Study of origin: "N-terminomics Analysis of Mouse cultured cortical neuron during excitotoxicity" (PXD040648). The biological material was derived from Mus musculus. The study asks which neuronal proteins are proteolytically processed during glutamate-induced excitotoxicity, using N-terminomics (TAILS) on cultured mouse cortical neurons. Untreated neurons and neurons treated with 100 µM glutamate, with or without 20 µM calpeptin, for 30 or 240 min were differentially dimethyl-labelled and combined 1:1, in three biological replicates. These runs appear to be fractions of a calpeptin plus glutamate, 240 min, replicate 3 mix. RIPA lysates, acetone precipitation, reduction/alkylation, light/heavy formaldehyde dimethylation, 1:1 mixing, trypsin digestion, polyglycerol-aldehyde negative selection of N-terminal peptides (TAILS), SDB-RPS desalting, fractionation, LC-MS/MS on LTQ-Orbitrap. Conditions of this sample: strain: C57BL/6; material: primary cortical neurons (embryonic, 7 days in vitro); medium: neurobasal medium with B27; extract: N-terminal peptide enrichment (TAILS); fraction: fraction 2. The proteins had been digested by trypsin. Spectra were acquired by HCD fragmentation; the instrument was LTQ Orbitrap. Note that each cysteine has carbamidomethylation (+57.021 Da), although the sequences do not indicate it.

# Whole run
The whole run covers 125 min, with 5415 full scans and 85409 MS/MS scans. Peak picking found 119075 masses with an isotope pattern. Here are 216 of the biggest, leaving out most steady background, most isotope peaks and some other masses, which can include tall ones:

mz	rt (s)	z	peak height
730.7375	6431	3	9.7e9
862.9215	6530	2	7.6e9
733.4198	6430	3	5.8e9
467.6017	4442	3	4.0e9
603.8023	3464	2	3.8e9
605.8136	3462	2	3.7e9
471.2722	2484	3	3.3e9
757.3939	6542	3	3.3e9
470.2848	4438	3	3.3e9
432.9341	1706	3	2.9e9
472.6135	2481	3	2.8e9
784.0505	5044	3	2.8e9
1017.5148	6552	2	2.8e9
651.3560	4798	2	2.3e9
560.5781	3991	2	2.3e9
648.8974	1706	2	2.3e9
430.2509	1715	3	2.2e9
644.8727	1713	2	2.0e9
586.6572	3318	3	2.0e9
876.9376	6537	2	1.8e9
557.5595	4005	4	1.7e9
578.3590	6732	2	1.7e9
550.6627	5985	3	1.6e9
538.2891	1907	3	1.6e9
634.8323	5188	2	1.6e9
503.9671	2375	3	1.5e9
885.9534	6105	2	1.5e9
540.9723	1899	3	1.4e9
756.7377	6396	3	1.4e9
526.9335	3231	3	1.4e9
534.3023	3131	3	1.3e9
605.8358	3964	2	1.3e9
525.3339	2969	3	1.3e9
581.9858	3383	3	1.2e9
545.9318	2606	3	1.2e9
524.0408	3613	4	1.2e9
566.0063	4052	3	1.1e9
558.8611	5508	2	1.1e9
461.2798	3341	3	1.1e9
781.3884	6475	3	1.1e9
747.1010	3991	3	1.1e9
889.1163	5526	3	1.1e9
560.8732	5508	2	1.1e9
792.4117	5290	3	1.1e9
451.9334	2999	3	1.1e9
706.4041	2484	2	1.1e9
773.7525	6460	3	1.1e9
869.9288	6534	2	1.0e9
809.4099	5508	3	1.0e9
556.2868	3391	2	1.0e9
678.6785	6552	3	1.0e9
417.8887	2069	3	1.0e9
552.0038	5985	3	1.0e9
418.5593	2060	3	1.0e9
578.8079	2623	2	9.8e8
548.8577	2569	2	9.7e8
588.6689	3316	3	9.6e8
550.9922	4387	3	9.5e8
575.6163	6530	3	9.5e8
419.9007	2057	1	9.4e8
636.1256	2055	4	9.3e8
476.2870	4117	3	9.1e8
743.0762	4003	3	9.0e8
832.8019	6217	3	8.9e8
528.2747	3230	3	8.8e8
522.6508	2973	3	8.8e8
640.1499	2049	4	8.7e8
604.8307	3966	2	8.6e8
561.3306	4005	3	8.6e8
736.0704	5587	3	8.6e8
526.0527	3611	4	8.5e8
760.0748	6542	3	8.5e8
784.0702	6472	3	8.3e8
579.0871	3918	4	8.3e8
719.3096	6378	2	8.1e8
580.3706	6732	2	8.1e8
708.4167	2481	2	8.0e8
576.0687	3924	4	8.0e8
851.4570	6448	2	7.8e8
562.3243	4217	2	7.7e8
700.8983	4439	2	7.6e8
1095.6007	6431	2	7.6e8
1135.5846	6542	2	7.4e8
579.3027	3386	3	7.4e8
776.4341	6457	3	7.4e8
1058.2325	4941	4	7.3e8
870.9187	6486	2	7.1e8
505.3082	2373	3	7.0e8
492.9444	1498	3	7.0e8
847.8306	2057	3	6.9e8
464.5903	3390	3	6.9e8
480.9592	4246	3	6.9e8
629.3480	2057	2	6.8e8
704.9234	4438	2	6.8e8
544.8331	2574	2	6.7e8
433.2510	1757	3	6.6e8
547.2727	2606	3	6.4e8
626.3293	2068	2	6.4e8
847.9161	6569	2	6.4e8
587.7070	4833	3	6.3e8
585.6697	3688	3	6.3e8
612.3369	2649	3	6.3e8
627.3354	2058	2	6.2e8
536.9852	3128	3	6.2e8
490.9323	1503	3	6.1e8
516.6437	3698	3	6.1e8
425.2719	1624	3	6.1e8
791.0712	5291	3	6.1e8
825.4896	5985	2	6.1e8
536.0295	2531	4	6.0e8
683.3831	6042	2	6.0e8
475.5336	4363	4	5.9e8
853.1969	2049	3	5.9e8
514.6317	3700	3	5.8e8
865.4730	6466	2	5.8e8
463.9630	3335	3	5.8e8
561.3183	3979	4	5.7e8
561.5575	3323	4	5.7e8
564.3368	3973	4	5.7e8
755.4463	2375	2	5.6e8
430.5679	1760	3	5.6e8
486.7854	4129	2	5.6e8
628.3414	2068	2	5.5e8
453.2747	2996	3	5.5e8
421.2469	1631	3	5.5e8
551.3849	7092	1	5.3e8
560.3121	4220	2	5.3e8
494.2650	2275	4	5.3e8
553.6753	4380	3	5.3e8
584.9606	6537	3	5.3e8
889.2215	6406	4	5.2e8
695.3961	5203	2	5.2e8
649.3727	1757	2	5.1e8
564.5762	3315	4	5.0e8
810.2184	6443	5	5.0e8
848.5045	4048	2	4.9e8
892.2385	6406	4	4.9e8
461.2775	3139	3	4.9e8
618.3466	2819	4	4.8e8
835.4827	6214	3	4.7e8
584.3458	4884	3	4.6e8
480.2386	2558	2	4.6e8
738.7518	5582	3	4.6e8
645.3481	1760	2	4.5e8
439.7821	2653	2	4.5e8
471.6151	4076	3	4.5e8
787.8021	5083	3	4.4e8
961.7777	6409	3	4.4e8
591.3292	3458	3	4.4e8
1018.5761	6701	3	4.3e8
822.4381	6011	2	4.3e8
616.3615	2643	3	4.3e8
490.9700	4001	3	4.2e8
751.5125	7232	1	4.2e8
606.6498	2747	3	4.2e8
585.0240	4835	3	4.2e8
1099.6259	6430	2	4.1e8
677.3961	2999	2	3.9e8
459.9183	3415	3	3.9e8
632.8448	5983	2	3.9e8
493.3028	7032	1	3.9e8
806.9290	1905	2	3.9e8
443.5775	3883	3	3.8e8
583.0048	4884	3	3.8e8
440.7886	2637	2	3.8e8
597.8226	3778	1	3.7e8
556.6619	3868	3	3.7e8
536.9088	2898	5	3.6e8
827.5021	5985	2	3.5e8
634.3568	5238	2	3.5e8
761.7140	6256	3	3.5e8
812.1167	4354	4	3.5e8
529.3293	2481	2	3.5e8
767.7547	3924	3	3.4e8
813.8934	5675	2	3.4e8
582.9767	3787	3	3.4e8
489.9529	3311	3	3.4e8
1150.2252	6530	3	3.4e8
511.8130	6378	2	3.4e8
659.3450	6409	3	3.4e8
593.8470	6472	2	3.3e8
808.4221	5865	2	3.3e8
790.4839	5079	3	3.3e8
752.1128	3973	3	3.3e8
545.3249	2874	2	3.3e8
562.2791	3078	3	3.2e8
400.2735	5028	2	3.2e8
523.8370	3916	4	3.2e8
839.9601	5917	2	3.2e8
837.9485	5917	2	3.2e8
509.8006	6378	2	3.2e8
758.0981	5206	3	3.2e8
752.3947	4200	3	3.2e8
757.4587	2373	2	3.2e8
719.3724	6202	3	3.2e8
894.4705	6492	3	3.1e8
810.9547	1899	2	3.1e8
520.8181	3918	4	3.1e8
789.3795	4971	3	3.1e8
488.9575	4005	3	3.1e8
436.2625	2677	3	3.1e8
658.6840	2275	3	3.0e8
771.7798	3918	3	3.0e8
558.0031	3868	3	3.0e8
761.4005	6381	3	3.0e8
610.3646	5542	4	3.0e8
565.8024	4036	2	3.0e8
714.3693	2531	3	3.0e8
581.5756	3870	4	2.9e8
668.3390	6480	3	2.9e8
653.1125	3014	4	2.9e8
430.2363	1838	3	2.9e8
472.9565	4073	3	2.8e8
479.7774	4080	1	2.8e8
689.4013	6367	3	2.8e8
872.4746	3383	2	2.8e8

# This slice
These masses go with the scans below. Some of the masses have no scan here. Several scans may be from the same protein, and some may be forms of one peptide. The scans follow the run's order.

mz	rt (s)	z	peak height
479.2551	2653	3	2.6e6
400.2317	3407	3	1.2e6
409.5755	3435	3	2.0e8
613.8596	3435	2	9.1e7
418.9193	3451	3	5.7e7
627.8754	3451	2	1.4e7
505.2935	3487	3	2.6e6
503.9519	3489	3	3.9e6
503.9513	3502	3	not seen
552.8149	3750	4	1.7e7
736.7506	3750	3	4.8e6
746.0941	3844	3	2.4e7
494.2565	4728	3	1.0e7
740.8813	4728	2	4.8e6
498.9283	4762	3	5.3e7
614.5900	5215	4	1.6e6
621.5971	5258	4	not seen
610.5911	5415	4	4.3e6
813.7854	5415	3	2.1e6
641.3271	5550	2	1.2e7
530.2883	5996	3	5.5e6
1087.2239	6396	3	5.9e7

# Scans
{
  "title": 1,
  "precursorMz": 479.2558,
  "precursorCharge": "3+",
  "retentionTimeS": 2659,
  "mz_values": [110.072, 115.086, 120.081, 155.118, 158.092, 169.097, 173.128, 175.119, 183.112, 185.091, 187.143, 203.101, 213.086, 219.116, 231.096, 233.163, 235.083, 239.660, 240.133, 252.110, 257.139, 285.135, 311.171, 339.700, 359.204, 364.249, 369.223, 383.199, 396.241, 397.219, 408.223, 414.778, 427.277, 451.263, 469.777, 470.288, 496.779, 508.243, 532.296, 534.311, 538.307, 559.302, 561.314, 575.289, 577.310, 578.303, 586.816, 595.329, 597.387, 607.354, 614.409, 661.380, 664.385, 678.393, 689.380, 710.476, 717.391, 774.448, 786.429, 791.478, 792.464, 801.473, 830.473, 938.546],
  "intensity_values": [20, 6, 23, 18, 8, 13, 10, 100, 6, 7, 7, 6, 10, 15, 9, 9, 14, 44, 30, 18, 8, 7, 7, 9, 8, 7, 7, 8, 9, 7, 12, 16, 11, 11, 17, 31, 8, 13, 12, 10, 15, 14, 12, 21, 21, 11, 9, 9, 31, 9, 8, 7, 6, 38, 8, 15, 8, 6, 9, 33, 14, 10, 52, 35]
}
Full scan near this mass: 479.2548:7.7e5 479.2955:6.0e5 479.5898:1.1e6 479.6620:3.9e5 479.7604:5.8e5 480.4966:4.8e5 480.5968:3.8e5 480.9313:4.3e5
Marked peaks: y1 at 175.119, y3 2+ at 239.660, y4 at 607.354, y5 at 678.393, y5 2+ at 339.700, y6 at 791.478, y6 2+ at 396.241, y7 at 938.546, y7 2+ at 469.777, y8 2+ at 538.307, y8 3+ at 359.204, y9 2+ at 595.329, y9 3+ at 397.219, y1-NH3 at 158.092, y6-NH3 at 774.448, y9-NH3 2+ at 586.816, b2-CH4SO at 183.112, a2 at 219.116, internal-NH at 252.110, internal-HF-CO at 257.139, internal-HF at 285.135, immonium H at 110.072, immonium F at 120.081
Peptide: M[Oxidation]VNHFIAEFK[Dimethyl]R, 0.85

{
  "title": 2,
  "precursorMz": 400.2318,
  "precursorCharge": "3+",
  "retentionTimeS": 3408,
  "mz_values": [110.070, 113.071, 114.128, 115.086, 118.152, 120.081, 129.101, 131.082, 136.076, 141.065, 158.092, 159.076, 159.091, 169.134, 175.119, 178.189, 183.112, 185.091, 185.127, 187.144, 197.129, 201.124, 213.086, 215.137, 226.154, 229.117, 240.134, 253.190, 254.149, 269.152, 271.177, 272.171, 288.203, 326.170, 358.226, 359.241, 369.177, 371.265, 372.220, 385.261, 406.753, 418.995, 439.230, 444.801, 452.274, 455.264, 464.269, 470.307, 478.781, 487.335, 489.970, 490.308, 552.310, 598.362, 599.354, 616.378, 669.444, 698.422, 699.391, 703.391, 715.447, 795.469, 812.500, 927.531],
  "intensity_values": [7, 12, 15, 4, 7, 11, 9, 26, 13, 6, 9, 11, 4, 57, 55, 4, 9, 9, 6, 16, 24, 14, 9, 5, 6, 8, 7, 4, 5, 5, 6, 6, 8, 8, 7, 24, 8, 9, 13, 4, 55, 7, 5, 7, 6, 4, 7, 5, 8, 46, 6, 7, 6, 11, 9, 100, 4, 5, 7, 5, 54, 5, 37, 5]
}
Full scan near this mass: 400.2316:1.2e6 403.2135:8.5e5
Marked peaks: y1 at 175.119, y2 at 288.203, y3 at 359.241, y4 at 487.335, y5 at 616.378, y6 at 715.447, y6 2+ at 358.226, y7 at 812.500, y7 2+ at 406.753, y8 at 927.531, y8 2+ at 464.269, b2 at 159.076, y1-NH3 at 158.092, y2-NH3 at 271.177, y4-NH3 at 470.307, y5-H2O at 598.362, y5-NH3 at 599.354, y6-NH3 at 698.422, y7-NH3 at 795.469, y8-H2O 2+ at 455.264, b2-H2O at 141.065, b3-H2O at 254.149, b4-H2O at 369.177, a2 at 131.082, internal-PV-CO at 169.134, internal-DP-CO at 185.091, internal-AL at 185.127, internal-PV at 197.129, internal-LD-CO at 201.124, internal-DP at 213.086, internal-LD at 229.117, internal-LDP at 326.170
Peptide: GTLDPVEKALR, 0.99

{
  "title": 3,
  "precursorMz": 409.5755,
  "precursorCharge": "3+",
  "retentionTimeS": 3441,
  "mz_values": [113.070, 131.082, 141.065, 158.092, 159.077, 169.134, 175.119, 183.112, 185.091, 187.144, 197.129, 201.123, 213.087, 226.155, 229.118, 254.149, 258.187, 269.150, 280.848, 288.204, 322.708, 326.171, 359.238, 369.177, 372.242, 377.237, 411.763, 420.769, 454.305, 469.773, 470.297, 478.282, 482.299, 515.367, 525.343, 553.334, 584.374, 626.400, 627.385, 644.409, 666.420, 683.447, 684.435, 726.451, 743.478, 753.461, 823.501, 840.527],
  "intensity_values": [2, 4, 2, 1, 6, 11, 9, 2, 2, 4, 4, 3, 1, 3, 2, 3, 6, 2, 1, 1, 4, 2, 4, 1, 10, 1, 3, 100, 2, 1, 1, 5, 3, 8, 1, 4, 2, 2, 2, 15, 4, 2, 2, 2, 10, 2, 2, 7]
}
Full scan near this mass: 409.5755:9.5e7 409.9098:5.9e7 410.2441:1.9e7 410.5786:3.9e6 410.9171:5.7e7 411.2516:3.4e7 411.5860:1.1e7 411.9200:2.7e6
Against scan 2, this peptide measures about 28.03 Da heavier. Shared peaks include scan 2's b2, y1, y2 and y3. Shifted by that mass, divided by the ion's charge: scan 2's y4 to 515.367, y5 to 644.409, y6 to 743.478, y6 2+ to 372.242, y7 to 840.527.
Marked peaks: y1 at 175.119, y2 at 288.204, y3 at 359.238, y4 at 515.367, y4 2+ at 258.187, y5 at 644.409, y5 2+ at 322.708, y6 at 743.478, y6 2+ at 372.242, y7 at 840.527, y7 2+ at 420.769, y8 2+ at 478.282, b2 at 159.077, y1-NH3 at 158.092, y5-H2O at 626.400, y5-NH3 at 627.385, y6-NH3 at 726.451, y7-NH3 at 823.501, y7-H2O 2+ at 411.763, y8-NH3 2+ at 469.773, b2-H2O at 141.065, b3-H2O at 254.149, b4-H2O at 369.177, a2 at 131.082, internal-PV-CO at 169.134, internal-DP-CO at 185.091, internal-PV at 197.129, internal-LD-CO at 201.123, internal-DP at 213.087, internal-LD at 229.118, internal-LDP at 326.171, internal-EK[Dimethyl]AL at 470.297, internal-PVEK[Dimethyl] at 482.299, internal-PVEK[Dimethyl]A at 553.334, internal-PVEK[Dimethyl]AL at 666.420
Peptide: GTLDPVEK[Dimethyl]ALR, 0.90

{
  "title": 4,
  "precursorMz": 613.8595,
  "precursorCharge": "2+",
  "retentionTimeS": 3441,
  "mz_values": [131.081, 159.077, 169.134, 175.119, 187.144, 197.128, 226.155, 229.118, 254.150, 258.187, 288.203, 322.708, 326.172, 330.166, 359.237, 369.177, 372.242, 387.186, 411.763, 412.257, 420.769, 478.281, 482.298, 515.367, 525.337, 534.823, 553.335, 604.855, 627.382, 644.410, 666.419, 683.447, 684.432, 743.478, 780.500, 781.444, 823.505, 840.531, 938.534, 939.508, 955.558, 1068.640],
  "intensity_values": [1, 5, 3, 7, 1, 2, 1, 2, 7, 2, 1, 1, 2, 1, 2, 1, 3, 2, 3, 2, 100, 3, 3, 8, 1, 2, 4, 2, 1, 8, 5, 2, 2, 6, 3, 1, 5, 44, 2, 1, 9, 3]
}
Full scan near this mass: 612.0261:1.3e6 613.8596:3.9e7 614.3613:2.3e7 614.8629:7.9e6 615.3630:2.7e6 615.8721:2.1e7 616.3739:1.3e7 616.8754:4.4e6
Same neutral mass as scan 3, at another charge and at about the same time. Recurring here: scan 3's y4, y5, y5 2+, y6, y6 2+, y7, y7 2+ and y8 2+.
Marked peaks: y1 at 175.119, y2 at 288.203, y3 at 359.237, y4 at 515.367, y5 at 644.410, y5 2+ at 322.708, y6 at 743.478, y6 2+ at 372.242, y7 at 840.531, y7 2+ at 420.769, y8 at 955.558, y8 2+ at 478.281, y9 at 1068.640, y9 2+ at 534.823, b2 at 159.077, b4 at 387.186, b9 at 939.508, y5-NH3 at 627.382, y7-NH3 at 823.505, y7-H2O 2+ at 411.763, y7-NH3 2+ at 412.257, y8-NH3 at 938.534, b3-H2O at 254.150, b4-H2O at 369.177, a2 at 131.081, prec-H2O 2+ at 604.855, internal-PV-CO at 169.134, internal-PV at 197.128, internal-LD at 229.118, internal-LDP at 326.172, internal-TLD at 330.166, internal-PVEK[Dimethyl] at 482.298, internal-PVEK[Dimethyl]A at 553.335, internal-PVEK[Dimethyl]AL at 666.419
Peptide: GTLDPVEK[Dimethyl]ALR, 0.90

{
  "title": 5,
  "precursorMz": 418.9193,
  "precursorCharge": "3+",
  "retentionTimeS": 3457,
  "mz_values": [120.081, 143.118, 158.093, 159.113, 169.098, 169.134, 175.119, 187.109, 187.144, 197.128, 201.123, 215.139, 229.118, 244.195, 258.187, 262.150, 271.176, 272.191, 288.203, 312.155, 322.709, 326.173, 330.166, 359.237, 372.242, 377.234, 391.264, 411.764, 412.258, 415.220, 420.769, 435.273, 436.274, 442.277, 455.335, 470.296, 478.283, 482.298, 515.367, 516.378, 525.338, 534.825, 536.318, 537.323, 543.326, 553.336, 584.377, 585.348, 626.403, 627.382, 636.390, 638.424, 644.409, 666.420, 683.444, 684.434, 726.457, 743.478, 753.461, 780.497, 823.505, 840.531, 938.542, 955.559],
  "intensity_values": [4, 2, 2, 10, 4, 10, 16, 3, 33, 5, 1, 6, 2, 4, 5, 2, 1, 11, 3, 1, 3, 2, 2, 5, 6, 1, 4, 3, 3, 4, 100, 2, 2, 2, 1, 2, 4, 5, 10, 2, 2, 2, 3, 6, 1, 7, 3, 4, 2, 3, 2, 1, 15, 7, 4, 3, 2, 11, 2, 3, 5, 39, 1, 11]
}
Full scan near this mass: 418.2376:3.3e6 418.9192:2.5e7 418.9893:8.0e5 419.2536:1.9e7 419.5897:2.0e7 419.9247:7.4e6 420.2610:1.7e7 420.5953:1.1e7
Against scan 3, this peptide measures about 28.03 Da heavier. Recurring here: scan 3's y4 2+, y5, y5 2+, y6, y6 2+, y7, y7 2+ and y8 2+. Shifted by that mass: that scan's b2 to 187.109.
Marked peaks: y1 at 175.119, y2 at 288.203, y3 at 359.237, y4 at 515.367, y4 2+ at 258.187, y5 at 644.409, y5 2+ at 322.709, y6 at 743.478, y6 2+ at 372.242, y7 at 840.531, y7 2+ at 420.769, y8 at 955.559, y8 2+ at 478.283, y9 2+ at 534.825, y10 2+ at 585.348, b2 at 187.109, b4 at 415.220, y1-NH3 at 158.093, y2-NH3 at 271.176, y5-H2O at 626.403, y5-NH3 at 627.382, y6-NH3 at 726.457, y7-NH3 at 823.505, y7-H2O 2+ at 411.764, y7-NH3 2+ at 412.258, b2-H2O at 169.098, a2 at 159.113, internal-PV-CO at 169.134, internal-TL-CO at 187.144, internal-PV at 197.128, internal-LD-CO at 201.123, internal-TL at 215.139, internal-LD at 229.118, internal-DPV at 312.155, internal-LDP at 326.173, internal-TLD at 330.166, internal-EK[Dimethyl]AL at 470.296, internal-PVEK[Dimethyl] at 482.298, internal-PVEK[Dimethyl]A at 553.336, internal-PVEK[Dimethyl]AL at 666.420
Peptide: [Dimethyl]-GTLDPVEK[Dimethyl]ALR, 0.90

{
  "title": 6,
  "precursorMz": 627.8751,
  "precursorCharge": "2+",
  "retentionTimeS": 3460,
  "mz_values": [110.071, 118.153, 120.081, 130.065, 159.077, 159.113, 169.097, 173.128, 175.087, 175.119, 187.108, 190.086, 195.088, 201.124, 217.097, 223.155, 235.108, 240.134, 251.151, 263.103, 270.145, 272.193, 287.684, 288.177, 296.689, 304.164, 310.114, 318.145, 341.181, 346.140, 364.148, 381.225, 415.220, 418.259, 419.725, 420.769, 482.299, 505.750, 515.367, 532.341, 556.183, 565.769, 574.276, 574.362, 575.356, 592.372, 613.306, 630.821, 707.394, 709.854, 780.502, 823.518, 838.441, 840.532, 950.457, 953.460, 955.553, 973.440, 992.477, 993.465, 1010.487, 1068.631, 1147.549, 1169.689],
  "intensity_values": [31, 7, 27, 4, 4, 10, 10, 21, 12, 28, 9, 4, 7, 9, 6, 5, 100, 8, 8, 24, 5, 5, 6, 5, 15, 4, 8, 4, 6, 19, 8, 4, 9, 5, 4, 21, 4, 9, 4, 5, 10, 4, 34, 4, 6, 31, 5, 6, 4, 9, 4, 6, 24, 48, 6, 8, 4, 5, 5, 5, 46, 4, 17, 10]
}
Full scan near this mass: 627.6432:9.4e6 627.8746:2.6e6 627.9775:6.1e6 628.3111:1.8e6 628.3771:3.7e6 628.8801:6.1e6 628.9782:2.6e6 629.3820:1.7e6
The same neutral mass as scan 5, at another charge and at about the same time. The peaks in common include that scan's b2, b4, y1, y4, y7, y7 2+ and y8.
Marked peaks: y1 at 175.119, y4 at 515.367, y7 at 840.532, y7 2+ at 420.769, y8 at 955.553, y10 at 1169.689, b2 at 187.108, b4 at 415.220, b2-H2O at 169.097, a2 at 159.113, internal-PVEK[Dimethyl] at 482.299
Peptide: [Dimethyl]-GTLDPVEK[Dimethyl]ALR, 0.90

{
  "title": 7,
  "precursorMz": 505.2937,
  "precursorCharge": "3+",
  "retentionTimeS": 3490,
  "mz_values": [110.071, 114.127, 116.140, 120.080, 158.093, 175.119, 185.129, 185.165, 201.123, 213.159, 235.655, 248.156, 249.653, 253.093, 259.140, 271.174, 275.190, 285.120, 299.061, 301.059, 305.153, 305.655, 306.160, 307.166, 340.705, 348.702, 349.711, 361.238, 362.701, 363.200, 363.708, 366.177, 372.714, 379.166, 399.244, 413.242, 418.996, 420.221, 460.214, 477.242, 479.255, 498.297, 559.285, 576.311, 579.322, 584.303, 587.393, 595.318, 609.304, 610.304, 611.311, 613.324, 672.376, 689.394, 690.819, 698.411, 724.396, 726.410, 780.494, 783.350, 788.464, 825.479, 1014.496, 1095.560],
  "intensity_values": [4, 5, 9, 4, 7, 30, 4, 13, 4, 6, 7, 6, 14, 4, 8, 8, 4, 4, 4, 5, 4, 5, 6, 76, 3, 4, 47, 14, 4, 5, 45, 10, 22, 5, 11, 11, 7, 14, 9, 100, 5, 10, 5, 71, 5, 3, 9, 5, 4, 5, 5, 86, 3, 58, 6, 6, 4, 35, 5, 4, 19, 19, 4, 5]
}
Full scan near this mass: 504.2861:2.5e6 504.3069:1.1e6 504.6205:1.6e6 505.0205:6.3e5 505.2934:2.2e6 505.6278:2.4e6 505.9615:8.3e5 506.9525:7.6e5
Marked peaks: y1 at 175.119, y3 at 363.200, y4 at 420.221, y5 at 477.242, y6 at 576.311, y7 at 689.394, y8 at 788.464, b2 at 248.156, b3 at 361.238, b4 at 498.297, b4 2+ at 249.653, b5 at 613.324, b5 2+ at 307.166, b6 at 726.410, b6 2+ at 363.708, b7 at 825.479, b7 2+ at 413.242, y1-NH3 at 158.093, y2-NH3 at 259.140, y5-NH3 at 460.214, y6-NH3 at 559.285, b5-H2O at 595.318, a6 at 698.411, internal-IV-CO at 185.165, internal-IV at 213.159, internal-HD at 253.093, internal-IHD at 366.177, immonium H at 110.071
Peptide: [Dimethyl:2H(4)]-SQIHDIVLVGGSTR, 0.90

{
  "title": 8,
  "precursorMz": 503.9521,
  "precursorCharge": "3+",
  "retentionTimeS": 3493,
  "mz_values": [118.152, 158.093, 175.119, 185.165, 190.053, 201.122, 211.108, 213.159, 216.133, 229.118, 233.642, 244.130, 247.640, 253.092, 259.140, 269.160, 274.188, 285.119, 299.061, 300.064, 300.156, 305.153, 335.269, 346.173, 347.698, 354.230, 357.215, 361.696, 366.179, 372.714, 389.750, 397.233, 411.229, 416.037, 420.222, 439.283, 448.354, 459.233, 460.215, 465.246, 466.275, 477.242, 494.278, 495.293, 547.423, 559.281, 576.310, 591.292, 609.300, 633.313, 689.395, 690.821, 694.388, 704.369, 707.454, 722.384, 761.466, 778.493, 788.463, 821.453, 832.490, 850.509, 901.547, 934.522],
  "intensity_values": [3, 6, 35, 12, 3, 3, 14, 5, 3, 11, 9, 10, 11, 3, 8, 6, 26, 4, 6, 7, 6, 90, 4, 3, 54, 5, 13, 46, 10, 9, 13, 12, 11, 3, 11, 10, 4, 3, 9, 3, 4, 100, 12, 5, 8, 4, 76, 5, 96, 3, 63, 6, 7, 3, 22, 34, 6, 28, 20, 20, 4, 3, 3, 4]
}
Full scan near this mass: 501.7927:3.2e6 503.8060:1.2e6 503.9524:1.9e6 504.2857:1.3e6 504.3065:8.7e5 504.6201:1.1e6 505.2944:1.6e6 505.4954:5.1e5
Against scan 7, this peptide measures about 4.02 Da lighter. Recurring here: that scan's y1, y4, y5, y6, y7 and y8. Shifted by that mass, divided by the ion's charge: scan 7's b2 to 244.130, b3 to 357.215, b4 to 494.278, b4 2+ to 247.640, b5 to 609.300.
Marked peaks: y1 at 175.119, y4 at 420.222, y5 at 477.242, y6 at 576.310, y7 at 689.395, y8 at 788.463, y9 at 901.547, b2 at 244.130, b3 at 357.215, b4 at 494.278, b4 2+ at 247.640, b5 at 609.300, b5 2+ at 305.153, b6 at 722.384, b6 2+ at 361.696, b7 at 821.453, b7 2+ at 411.229, y1-NH3 at 158.093, y2-NH3 at 259.140, y3-NH3 at 346.173, y5-H2O at 459.233, y5-NH3 at 460.215, y6-NH3 at 559.281, b5-H2O at 591.292, b6-H2O at 704.369, a2 at 216.133, a4 at 466.275, a6 at 694.388, internal-IV-CO at 185.165, internal-DI-CO at 201.122, internal-IV at 213.159, internal-DI at 229.118, internal-HD at 253.092, internal-IHD at 366.179, internal-HDIV at 465.246
Peptide: [Dimethyl]-SQIHDIVLVGGSTR, 0.90

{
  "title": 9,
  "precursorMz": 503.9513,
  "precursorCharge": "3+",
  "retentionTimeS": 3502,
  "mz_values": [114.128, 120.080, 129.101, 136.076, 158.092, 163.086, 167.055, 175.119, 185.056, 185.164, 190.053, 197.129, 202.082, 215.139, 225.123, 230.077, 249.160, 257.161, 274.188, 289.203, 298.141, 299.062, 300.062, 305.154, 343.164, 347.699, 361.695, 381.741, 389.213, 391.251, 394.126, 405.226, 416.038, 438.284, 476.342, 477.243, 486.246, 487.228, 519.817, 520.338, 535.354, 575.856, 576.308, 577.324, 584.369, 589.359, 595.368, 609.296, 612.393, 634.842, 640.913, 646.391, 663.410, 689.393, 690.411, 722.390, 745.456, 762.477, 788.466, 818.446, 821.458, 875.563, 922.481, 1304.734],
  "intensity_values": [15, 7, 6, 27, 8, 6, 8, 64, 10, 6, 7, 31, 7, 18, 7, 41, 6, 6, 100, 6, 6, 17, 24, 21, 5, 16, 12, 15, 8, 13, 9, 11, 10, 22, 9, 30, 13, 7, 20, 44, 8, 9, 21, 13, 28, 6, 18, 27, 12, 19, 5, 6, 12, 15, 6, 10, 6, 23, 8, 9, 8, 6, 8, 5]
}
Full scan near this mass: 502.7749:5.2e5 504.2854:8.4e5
Same precursor as scan 8 and at about the same time. Recurring here: scan 8's b6, b6 2+, b7, y1, y5, y6, y7 and y8.
Marked peaks: y1 at 175.119, y5 at 477.243, y6 at 576.308, y7 at 689.393, y8 at 788.466, y11 2+ at 577.324, b5 at 609.296, b5 2+ at 305.154, b6 at 722.390, b6 2+ at 361.695, b7 at 821.458, y1-NH3 at 158.092, internal-GGS at 202.082
Peptide: [Dimethyl]-SQIHDIVLVGGSTR, 0.90

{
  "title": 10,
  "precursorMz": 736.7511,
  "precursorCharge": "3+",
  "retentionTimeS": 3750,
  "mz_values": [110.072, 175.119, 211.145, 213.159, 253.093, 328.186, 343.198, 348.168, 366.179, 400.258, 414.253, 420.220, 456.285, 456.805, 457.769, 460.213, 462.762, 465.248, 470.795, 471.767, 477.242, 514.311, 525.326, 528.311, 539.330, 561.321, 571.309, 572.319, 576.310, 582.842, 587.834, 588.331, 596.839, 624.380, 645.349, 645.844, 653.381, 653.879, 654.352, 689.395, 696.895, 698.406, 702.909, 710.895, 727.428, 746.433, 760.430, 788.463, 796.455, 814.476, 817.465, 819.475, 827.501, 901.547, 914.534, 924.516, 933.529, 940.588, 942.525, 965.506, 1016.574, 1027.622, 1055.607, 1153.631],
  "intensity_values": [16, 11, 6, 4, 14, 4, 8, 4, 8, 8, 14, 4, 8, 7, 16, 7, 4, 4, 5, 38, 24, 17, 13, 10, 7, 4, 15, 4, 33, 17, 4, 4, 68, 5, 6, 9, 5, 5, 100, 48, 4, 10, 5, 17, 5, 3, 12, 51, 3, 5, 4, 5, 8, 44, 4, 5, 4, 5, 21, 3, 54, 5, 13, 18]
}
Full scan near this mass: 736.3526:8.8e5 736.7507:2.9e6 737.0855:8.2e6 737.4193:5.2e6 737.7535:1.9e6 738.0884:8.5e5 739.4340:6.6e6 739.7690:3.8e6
Compared with scan 8, the neutral mass is about 698.40 Da heavier. Recurring here: that scan's y1, y4, y5, y6, y7, y8 and y9. Shifted by that mass, divided by the ion's charge: scan 8's b2 to 942.525 (b8 here), b3 to 1055.607 (b9 here), b4 2+ to 596.839 (b10 2+ here), b5 2+ to 654.352 (b11 2+ here), b6 2+ to 710.895 (b12 2+ here).
Marked peaks: y1 at 175.119, y4 at 420.220, y5 at 477.242, y6 at 576.310, y7 at 689.395, y8 at 788.463, y9 at 901.547, y10 at 1016.574, y11 at 1153.631, y15 2+ at 819.475, y17 2+ at 933.529, y19 3+ at 698.406, b3 at 343.198, b4 at 456.285, b5 at 571.309, b8 at 942.525, b8 2+ at 471.767, b9 at 1055.607, b9 2+ at 528.311, b10 2+ at 596.839, b11 2+ at 654.352, b12 2+ at 710.895, b13 2+ at 760.430, y5-NH3 at 460.213, b7-H2O at 796.455, b8-H2O at 924.516, b8-H2O 2+ at 462.762, b10-H2O 2+ at 587.834, b10-NH3 2+ at 588.331, b11-H2O 2+ at 645.349, b11-NH3 2+ at 645.844, a8 at 914.534, a9 at 1027.622, internal-IV at 213.159, internal-HD at 253.093, internal-DIV at 328.186, internal-IHD at 366.179, internal-HDIV at 465.248, immonium H at 110.072
Peptide: DAK[Dimethyl]LDK[Dimethyl]SQIHDIVLVGGSTR, 0.85

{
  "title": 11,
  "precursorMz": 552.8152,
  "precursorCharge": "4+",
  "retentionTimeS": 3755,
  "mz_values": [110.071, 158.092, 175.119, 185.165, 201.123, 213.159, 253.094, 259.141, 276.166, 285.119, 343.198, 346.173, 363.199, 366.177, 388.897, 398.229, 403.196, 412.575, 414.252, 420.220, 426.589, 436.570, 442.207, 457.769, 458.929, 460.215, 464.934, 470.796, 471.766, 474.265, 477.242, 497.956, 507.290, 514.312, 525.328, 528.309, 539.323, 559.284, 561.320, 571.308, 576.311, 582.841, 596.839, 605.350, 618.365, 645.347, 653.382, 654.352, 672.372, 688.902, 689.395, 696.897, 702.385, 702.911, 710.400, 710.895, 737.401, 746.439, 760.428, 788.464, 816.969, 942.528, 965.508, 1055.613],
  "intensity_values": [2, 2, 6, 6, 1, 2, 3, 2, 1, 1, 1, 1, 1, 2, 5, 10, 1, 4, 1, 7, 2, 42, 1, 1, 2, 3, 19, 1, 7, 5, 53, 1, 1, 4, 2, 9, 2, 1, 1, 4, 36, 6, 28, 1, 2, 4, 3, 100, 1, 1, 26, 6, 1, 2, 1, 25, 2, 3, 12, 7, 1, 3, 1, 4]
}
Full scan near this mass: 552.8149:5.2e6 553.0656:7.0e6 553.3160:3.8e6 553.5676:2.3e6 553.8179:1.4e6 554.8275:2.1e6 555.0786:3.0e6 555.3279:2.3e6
The same neutral mass as scan 10, in a different charge state and at about the same time. Recurring here: scan 10's b12 2+, b13 2+, y1, y4, y5, y6, y7 and y8.
Marked peaks: y1 at 175.119, y2 at 276.166, y3 at 363.199, y4 at 420.220, y5 at 477.242, y6 at 576.311, y7 at 689.395, y8 at 788.464, b3 at 343.198, b5 at 571.308, b8 at 942.528, b8 2+ at 471.766, b9 at 1055.613, b9 2+ at 528.309, b10 2+ at 596.839, b10 3+ at 398.229, b11 2+ at 654.352, b11 3+ at 436.570, b12 2+ at 710.895, b12 3+ at 474.265, b13 2+ at 760.428, b13 3+ at 507.290, b14 2+ at 816.969, y1-NH3 at 158.092, y2-NH3 at 259.141, y3-NH3 at 346.173, y4-NH3 at 403.196, y5-NH3 at 460.215, y6-NH3 at 559.284, y7-NH3 at 672.372, b11-H2O 2+ at 645.347, b12-NH3 2+ at 702.385, internal-IV-CO at 185.165, internal-IV at 213.159, internal-HD at 253.094, internal-IHD at 366.177, immonium H at 110.071
Peptide: DAK[Dimethyl]LDK[Dimethyl]SQIHDIVLVGGSTR, 0.85

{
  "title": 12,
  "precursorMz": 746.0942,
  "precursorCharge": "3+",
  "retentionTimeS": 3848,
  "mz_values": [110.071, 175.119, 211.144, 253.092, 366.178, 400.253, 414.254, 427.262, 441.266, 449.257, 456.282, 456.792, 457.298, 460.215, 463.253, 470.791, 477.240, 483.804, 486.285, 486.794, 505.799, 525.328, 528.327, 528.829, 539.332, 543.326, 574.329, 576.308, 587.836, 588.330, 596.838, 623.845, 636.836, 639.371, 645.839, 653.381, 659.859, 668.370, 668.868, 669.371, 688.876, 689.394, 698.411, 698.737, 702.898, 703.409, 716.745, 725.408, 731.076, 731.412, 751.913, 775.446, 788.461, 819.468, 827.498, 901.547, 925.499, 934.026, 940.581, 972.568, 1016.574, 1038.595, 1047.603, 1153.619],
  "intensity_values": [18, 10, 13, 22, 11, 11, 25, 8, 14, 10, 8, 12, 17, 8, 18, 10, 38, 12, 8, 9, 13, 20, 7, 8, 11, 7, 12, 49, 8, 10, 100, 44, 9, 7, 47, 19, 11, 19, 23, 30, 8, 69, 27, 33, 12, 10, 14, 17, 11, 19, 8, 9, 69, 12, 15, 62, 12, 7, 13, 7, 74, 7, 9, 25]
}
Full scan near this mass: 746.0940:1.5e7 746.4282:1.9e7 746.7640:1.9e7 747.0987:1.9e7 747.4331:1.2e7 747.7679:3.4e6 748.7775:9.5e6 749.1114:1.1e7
Marked peaks: y1 at 175.119, y5 at 477.240, y6 at 576.308, y7 at 689.394, y8 at 788.461, y9 at 901.547, y10 at 1016.574, y11 at 1153.619, y15 2+ at 819.468, b11 2+ at 668.370, y5-NH3 at 460.215, y19-NH3 2+ at 1038.595, b11-NH3 2+ at 659.859, internal-IHD at 366.178, internal-AK[Dimethyl]LD at 456.282, immonium H at 110.071, b11 2+ iso1 at 668.868, b11 2+ iso2 at 669.371
Peptide: [Dimethyl]-DAK[Dimethyl]LDK[Dimethyl]SQIHDIVLVGGSTR, 0.40

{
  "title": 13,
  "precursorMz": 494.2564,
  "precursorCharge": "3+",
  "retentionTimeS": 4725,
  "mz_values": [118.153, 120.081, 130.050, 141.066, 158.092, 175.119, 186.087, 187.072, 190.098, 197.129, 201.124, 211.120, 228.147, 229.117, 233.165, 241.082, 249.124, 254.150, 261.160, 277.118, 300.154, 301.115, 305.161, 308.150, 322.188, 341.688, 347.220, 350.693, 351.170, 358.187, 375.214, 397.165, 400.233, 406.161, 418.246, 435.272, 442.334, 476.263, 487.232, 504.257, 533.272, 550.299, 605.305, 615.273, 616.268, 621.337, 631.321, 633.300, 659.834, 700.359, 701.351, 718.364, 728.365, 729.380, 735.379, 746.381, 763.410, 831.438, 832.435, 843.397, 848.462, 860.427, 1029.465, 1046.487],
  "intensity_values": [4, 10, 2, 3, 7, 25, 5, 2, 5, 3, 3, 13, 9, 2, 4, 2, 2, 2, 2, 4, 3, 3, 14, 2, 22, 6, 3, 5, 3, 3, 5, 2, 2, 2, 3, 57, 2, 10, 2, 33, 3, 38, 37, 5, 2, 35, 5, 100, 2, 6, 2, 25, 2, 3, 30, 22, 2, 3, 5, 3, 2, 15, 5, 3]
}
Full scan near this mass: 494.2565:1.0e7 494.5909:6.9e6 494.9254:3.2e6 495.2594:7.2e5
Marked peaks: y1 at 175.119, y2 at 322.188, y3 at 435.272, y4 at 550.299, y5 at 621.337, y6 at 735.379, y7 at 848.462, b2 at 228.147, b3 at 375.214, b4 at 504.257, b5 at 633.300, b6 at 746.381, b7 at 860.427, b9 at 1046.487, y1-NH3 at 158.092, y2-NH3 at 305.161, y3-NH3 at 418.246, y4-NH3 at 533.272, y7-NH3 at 831.438, b2-NH3 at 211.120, b3-NH3 at 358.187, b4-NH3 at 487.232, b5-NH3 at 616.268, b5-H2O 2+ at 308.150, b7-NH3 at 843.397, b9-NH3 at 1029.465, a3 at 347.220, a4 at 476.263, a5 at 605.305, a7 at 832.435, internal-NA at 186.087, internal-AD at 187.072, internal-DL-CO at 201.124, internal-DL at 229.117, internal-LF-CO at 233.165, internal-FE-CO at 249.124, internal-LF at 261.160, internal-FE at 277.118, internal-ADL at 300.154, internal-NAD at 301.115, internal-FEE at 406.161, immonium F at 120.081
Peptide: ARFEELNADLFR, 0.99

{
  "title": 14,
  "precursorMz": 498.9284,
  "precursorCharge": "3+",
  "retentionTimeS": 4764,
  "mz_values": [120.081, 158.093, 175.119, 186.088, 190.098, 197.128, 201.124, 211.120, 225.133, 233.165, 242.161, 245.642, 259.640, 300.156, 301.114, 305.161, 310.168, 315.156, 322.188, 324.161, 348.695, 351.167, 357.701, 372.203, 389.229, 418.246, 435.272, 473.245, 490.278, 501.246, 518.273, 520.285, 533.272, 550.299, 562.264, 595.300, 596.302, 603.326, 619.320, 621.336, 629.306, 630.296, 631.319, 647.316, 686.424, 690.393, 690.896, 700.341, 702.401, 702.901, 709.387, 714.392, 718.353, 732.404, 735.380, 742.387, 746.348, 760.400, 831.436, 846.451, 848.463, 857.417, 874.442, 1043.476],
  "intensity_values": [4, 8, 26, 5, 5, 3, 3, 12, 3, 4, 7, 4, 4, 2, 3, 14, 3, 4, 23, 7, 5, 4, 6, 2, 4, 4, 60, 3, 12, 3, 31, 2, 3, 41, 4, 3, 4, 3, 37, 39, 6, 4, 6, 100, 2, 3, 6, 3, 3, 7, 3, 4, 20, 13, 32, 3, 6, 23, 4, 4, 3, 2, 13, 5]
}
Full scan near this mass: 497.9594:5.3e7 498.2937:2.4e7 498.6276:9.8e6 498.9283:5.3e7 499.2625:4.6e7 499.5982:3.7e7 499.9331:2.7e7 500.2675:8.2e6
Against scan 13, the neutral mass is about 14.02 Da heavier. The peaks in common include that scan's y1, y2, y3, y4, y5, y6 and y7. Shifted by that mass: scan 13's b2 to 242.161, b3 to 389.229, b4 to 518.273, b5 to 647.316, b6 to 760.400.
Marked peaks: y1 at 175.119, y2 at 322.188, y3 at 435.272, y4 at 550.299, y5 at 621.336, y6 at 735.380, y7 at 848.463, b2 at 242.161, b3 at 389.229, b4 at 518.273, b4 2+ at 259.640, b5 at 647.316, b5 2+ at 324.161, b6 at 760.400, b7 at 874.442, b8 2+ at 473.245, y1-NH3 at 158.093, y2-NH3 at 305.161, y3-NH3 at 418.246, y4-NH3 at 533.272, y5-H2O at 603.326, y6-NH3 at 718.353, y7-NH3 at 831.436, b2-NH3 at 225.133, b3-NH3 at 372.203, b4-NH3 at 501.246, b5-H2O at 629.306, b5-H2O 2+ at 315.156, b6-H2O at 742.387, b7-NH3 at 857.417, b9-NH3 at 1043.476, a4 at 490.278, a5 at 619.320, a6 at 732.404, a7 at 846.451, internal-NA at 186.088, internal-ADL at 300.156, internal-NAD at 301.114, immonium F at 120.081
Peptide: AR[Methyl]FEELNADLFR, 0.85

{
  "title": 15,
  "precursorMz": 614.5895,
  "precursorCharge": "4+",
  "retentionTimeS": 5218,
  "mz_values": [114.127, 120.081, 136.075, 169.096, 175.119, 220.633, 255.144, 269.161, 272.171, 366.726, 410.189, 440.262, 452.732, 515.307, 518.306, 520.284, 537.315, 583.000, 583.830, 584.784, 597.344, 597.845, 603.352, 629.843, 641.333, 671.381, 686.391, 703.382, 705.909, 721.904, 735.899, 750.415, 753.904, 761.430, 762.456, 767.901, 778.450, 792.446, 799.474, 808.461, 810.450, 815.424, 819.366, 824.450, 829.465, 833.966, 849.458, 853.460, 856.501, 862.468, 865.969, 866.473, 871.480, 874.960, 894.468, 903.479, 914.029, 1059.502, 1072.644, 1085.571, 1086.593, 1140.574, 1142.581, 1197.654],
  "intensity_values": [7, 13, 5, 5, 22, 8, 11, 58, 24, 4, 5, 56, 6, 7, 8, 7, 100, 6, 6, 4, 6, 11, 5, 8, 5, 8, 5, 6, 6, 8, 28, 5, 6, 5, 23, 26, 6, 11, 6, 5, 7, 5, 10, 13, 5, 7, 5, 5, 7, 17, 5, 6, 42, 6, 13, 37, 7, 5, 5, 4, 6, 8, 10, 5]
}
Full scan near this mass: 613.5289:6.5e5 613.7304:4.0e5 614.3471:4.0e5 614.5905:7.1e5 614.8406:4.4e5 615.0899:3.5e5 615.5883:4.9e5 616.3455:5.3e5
Marked peaks: y1 at 175.119, y2 at 272.171, y4 at 440.262, y4 2+ at 220.633, y5 at 537.315, y5 2+ at 269.161, y8 at 808.461, y11 at 1197.654, y13 2+ at 705.909, y14 2+ at 762.456, b7 at 819.366, b7 2+ at 410.189, b11 2+ at 629.843, b12 2+ at 703.382, b13 2+ at 767.901, b14 2+ at 824.450, b15 2+ at 874.960, b16 2+ at 903.479, y2-NH3 at 255.144, y5-NH3 at 520.284, b14-H2O 2+ at 815.424, b15-H2O 2+ at 865.969, b16-H2O 2+ at 894.468, internal-PA at 169.096, immonium F at 120.081, b15-H2O 2+ iso1 at 866.473
Peptide: AM[Oxidation]TK[Dimethyl]DNNLLGK[Dimethyl]FELTGIPPAPR, 0.80

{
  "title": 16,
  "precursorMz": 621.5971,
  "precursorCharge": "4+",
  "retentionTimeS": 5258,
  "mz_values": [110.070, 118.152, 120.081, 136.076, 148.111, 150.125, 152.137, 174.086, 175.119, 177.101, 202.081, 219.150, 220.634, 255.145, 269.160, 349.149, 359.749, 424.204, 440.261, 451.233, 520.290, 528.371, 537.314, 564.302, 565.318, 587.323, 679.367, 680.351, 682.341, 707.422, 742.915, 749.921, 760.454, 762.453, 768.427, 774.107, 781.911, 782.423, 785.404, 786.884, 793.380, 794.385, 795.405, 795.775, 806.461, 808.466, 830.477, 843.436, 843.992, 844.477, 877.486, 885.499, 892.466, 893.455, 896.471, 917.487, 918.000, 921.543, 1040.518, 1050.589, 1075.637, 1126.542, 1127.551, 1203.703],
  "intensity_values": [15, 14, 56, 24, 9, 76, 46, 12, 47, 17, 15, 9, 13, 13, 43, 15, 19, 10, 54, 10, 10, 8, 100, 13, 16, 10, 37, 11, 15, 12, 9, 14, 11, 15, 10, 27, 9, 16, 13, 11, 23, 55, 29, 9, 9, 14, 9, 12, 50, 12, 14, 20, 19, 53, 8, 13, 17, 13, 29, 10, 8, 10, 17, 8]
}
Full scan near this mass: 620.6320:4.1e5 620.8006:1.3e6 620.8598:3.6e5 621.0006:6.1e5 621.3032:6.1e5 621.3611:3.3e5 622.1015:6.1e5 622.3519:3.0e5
Marked peaks: y1 at 175.119, y4 at 440.261, y4 2+ at 220.634, y5 at 537.314, y5 2+ at 269.160, y7 at 707.422, y8 at 808.466, y9 at 921.543, y10 at 1050.589, y14 2+ at 762.453, b7 2+ at 424.204, b13 2+ at 781.911, b16 2+ at 917.487, y2-NH3 at 255.145, y5-NH3 at 520.290, immonium F at 120.081
Peptide: [Dimethyl]-AM[Oxidation]TK[Dimethyl]DNNLLGK[Dimethyl]FELTGIPPAPR, 0.40

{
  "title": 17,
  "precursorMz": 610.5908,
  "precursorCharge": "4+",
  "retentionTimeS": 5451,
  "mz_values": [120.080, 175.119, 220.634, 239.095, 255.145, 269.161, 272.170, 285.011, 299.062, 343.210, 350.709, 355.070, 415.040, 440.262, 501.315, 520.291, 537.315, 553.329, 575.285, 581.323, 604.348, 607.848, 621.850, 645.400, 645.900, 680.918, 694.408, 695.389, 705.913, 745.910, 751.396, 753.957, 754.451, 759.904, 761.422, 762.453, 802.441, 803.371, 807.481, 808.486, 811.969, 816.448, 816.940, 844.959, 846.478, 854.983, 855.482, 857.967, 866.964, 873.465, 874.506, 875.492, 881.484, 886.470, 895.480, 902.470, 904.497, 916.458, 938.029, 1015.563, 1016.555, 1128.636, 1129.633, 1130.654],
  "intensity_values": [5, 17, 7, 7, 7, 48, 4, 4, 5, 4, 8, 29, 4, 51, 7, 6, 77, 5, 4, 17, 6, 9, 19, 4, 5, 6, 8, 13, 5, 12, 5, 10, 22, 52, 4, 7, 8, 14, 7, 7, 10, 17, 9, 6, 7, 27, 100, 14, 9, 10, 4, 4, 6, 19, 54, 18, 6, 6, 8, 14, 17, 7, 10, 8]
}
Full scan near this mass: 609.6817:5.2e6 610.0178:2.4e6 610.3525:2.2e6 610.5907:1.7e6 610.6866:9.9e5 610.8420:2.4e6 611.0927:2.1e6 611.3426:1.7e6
Marked peaks: y1 at 175.119, y2 at 272.170, y3 at 343.210, y4 at 440.262, y4 2+ at 220.634, y5 at 537.315, y5 2+ at 269.161, y13 2+ at 705.913, y14 2+ at 762.453, b5 at 575.285, b7 at 803.371, b8 at 916.458, b11 2+ at 621.850, b12 2+ at 695.389, b13 2+ at 759.904, b14 2+ at 816.448, b15 2+ at 866.964, b16 2+ at 895.480, y2-NH3 at 255.145, y5-NH3 at 520.291, b13-NH3 2+ at 751.396, b15-H2O 2+ at 857.967, b16-H2O 2+ at 886.470, immonium F at 120.080
Peptide: AMTK[Dimethyl]DNNLLGK[Dimethyl]FELTGIPPAPR, 0.85

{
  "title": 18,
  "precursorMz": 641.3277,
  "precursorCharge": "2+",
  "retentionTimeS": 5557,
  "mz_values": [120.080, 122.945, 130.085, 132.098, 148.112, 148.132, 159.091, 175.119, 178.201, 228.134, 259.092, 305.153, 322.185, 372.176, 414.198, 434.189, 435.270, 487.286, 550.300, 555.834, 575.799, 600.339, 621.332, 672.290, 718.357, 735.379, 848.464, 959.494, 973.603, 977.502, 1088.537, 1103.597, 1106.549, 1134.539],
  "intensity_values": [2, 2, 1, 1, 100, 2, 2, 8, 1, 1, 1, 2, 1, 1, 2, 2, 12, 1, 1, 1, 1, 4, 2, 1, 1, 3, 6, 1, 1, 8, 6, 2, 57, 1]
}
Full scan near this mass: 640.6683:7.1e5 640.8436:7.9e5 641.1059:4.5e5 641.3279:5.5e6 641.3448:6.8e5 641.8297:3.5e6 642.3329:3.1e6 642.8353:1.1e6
Relative to scan 13, this peptide measures about 199.11 Da lighter. Shared peaks include scan 13's y1, y2, y3, y4, y5, y6 and y7. Moved by the same mass: scan 13's b4 to 305.153 (b2 here), b5 to 434.189 (b3 here).
Marked peaks: y1 at 175.119, y2 at 322.185, y3 at 435.270, y4 at 550.300, y5 at 621.332, y6 at 735.379, y7 at 848.464, y8 at 977.502, y9 at 1106.549, b2 at 305.153, b3 at 434.189, y6-NH3 at 718.357, y8-H2O at 959.494, y9-H2O at 1088.537, a1 at 148.112, internal-LN at 228.134, internal-EE at 259.092, internal-EEL at 372.176, internal-LNAD at 414.198, immonium F at 120.080
Peptide: [Dimethyl]-FEELNADLFR, 0.90

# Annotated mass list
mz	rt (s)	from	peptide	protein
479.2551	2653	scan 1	M[Oxidation]VNHFIAEFK[Dimethyl]R	Hspa8
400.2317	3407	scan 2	GTLDPVEKALR	Hspa8
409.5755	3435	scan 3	GTLDPVEK[Dimethyl]ALR	Hspa8
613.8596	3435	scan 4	GTLDPVEK[Dimethyl]ALR	Hspa8
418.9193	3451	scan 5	[Dimethyl]-GTLDPVEK[Dimethyl]ALR	Hspa8
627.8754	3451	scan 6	[Dimethyl]-GTLDPVEK[Dimethyl]ALR	Hspa8
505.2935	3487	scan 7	[Dimethyl:2H(4)]-SQIHDIVLVGGSTR	Hspa8
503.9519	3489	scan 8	[Dimethyl]-SQIHDIVLVGGSTR	Hspa8
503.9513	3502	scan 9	[Dimethyl]-SQIHDIVLVGGSTR	Hspa8
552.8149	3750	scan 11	DAK[Dimethyl]LDK[Dimethyl]SQIHDIVLVGGSTR	Hspa8
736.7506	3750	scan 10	DAK[Dimethyl]LDK[Dimethyl]SQIHDIVLVGGSTR	Hspa8
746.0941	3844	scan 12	[Dimethyl]-DAK[Dimethyl]LDK[Dimethyl]SQIHDIVLVGGSTR (only a guess)	Hspa8, if the peptide is right
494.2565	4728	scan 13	ARFEELNADLFR	Hspa8 (or a close relative)
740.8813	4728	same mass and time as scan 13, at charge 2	ARFEELNADLFR	Hspa8 (or a close relative)
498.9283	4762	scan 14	AR[Methyl]FEELNADLFR	Hspa8 (or a close relative)
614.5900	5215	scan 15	AM[Oxidation]TK[Dimethyl]DNNLLGK[Dimethyl]FELTGIPPAPR (uncertain)	Hspa8, if the peptide is right
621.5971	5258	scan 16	[Dimethyl]-AM[Oxidation]TK[Dimethyl]DNNLLGK[Dimethyl]FELTGIPPAPR (only a guess)	Hspa8, if the peptide is right
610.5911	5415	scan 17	AMTK[Dimethyl]DNNLLGK[Dimethyl]FELTGIPPAPR	Hspa8
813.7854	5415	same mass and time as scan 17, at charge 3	AMTK[Dimethyl]DNNLLGK[Dimethyl]FELTGIPPAPR	Hspa8
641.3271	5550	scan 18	[Dimethyl]-FEELNADLFR	Hspa8 (or a close relative)
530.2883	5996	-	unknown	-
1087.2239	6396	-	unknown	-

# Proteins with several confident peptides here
- Scans 1, 2, 3, 4, 5, 6, 7, 8, 9, 10, 11, 13, 14, 17 and 18: 7 peptides of Heat shock cognate 71 kDa protein (Hspa8, P63017). These scans cover residues 237-247, 300-342 and 448-469 of its 646 residues. 2 of the peptides could also come from a close relative. Scans 12, 15 and 16 may belong here too.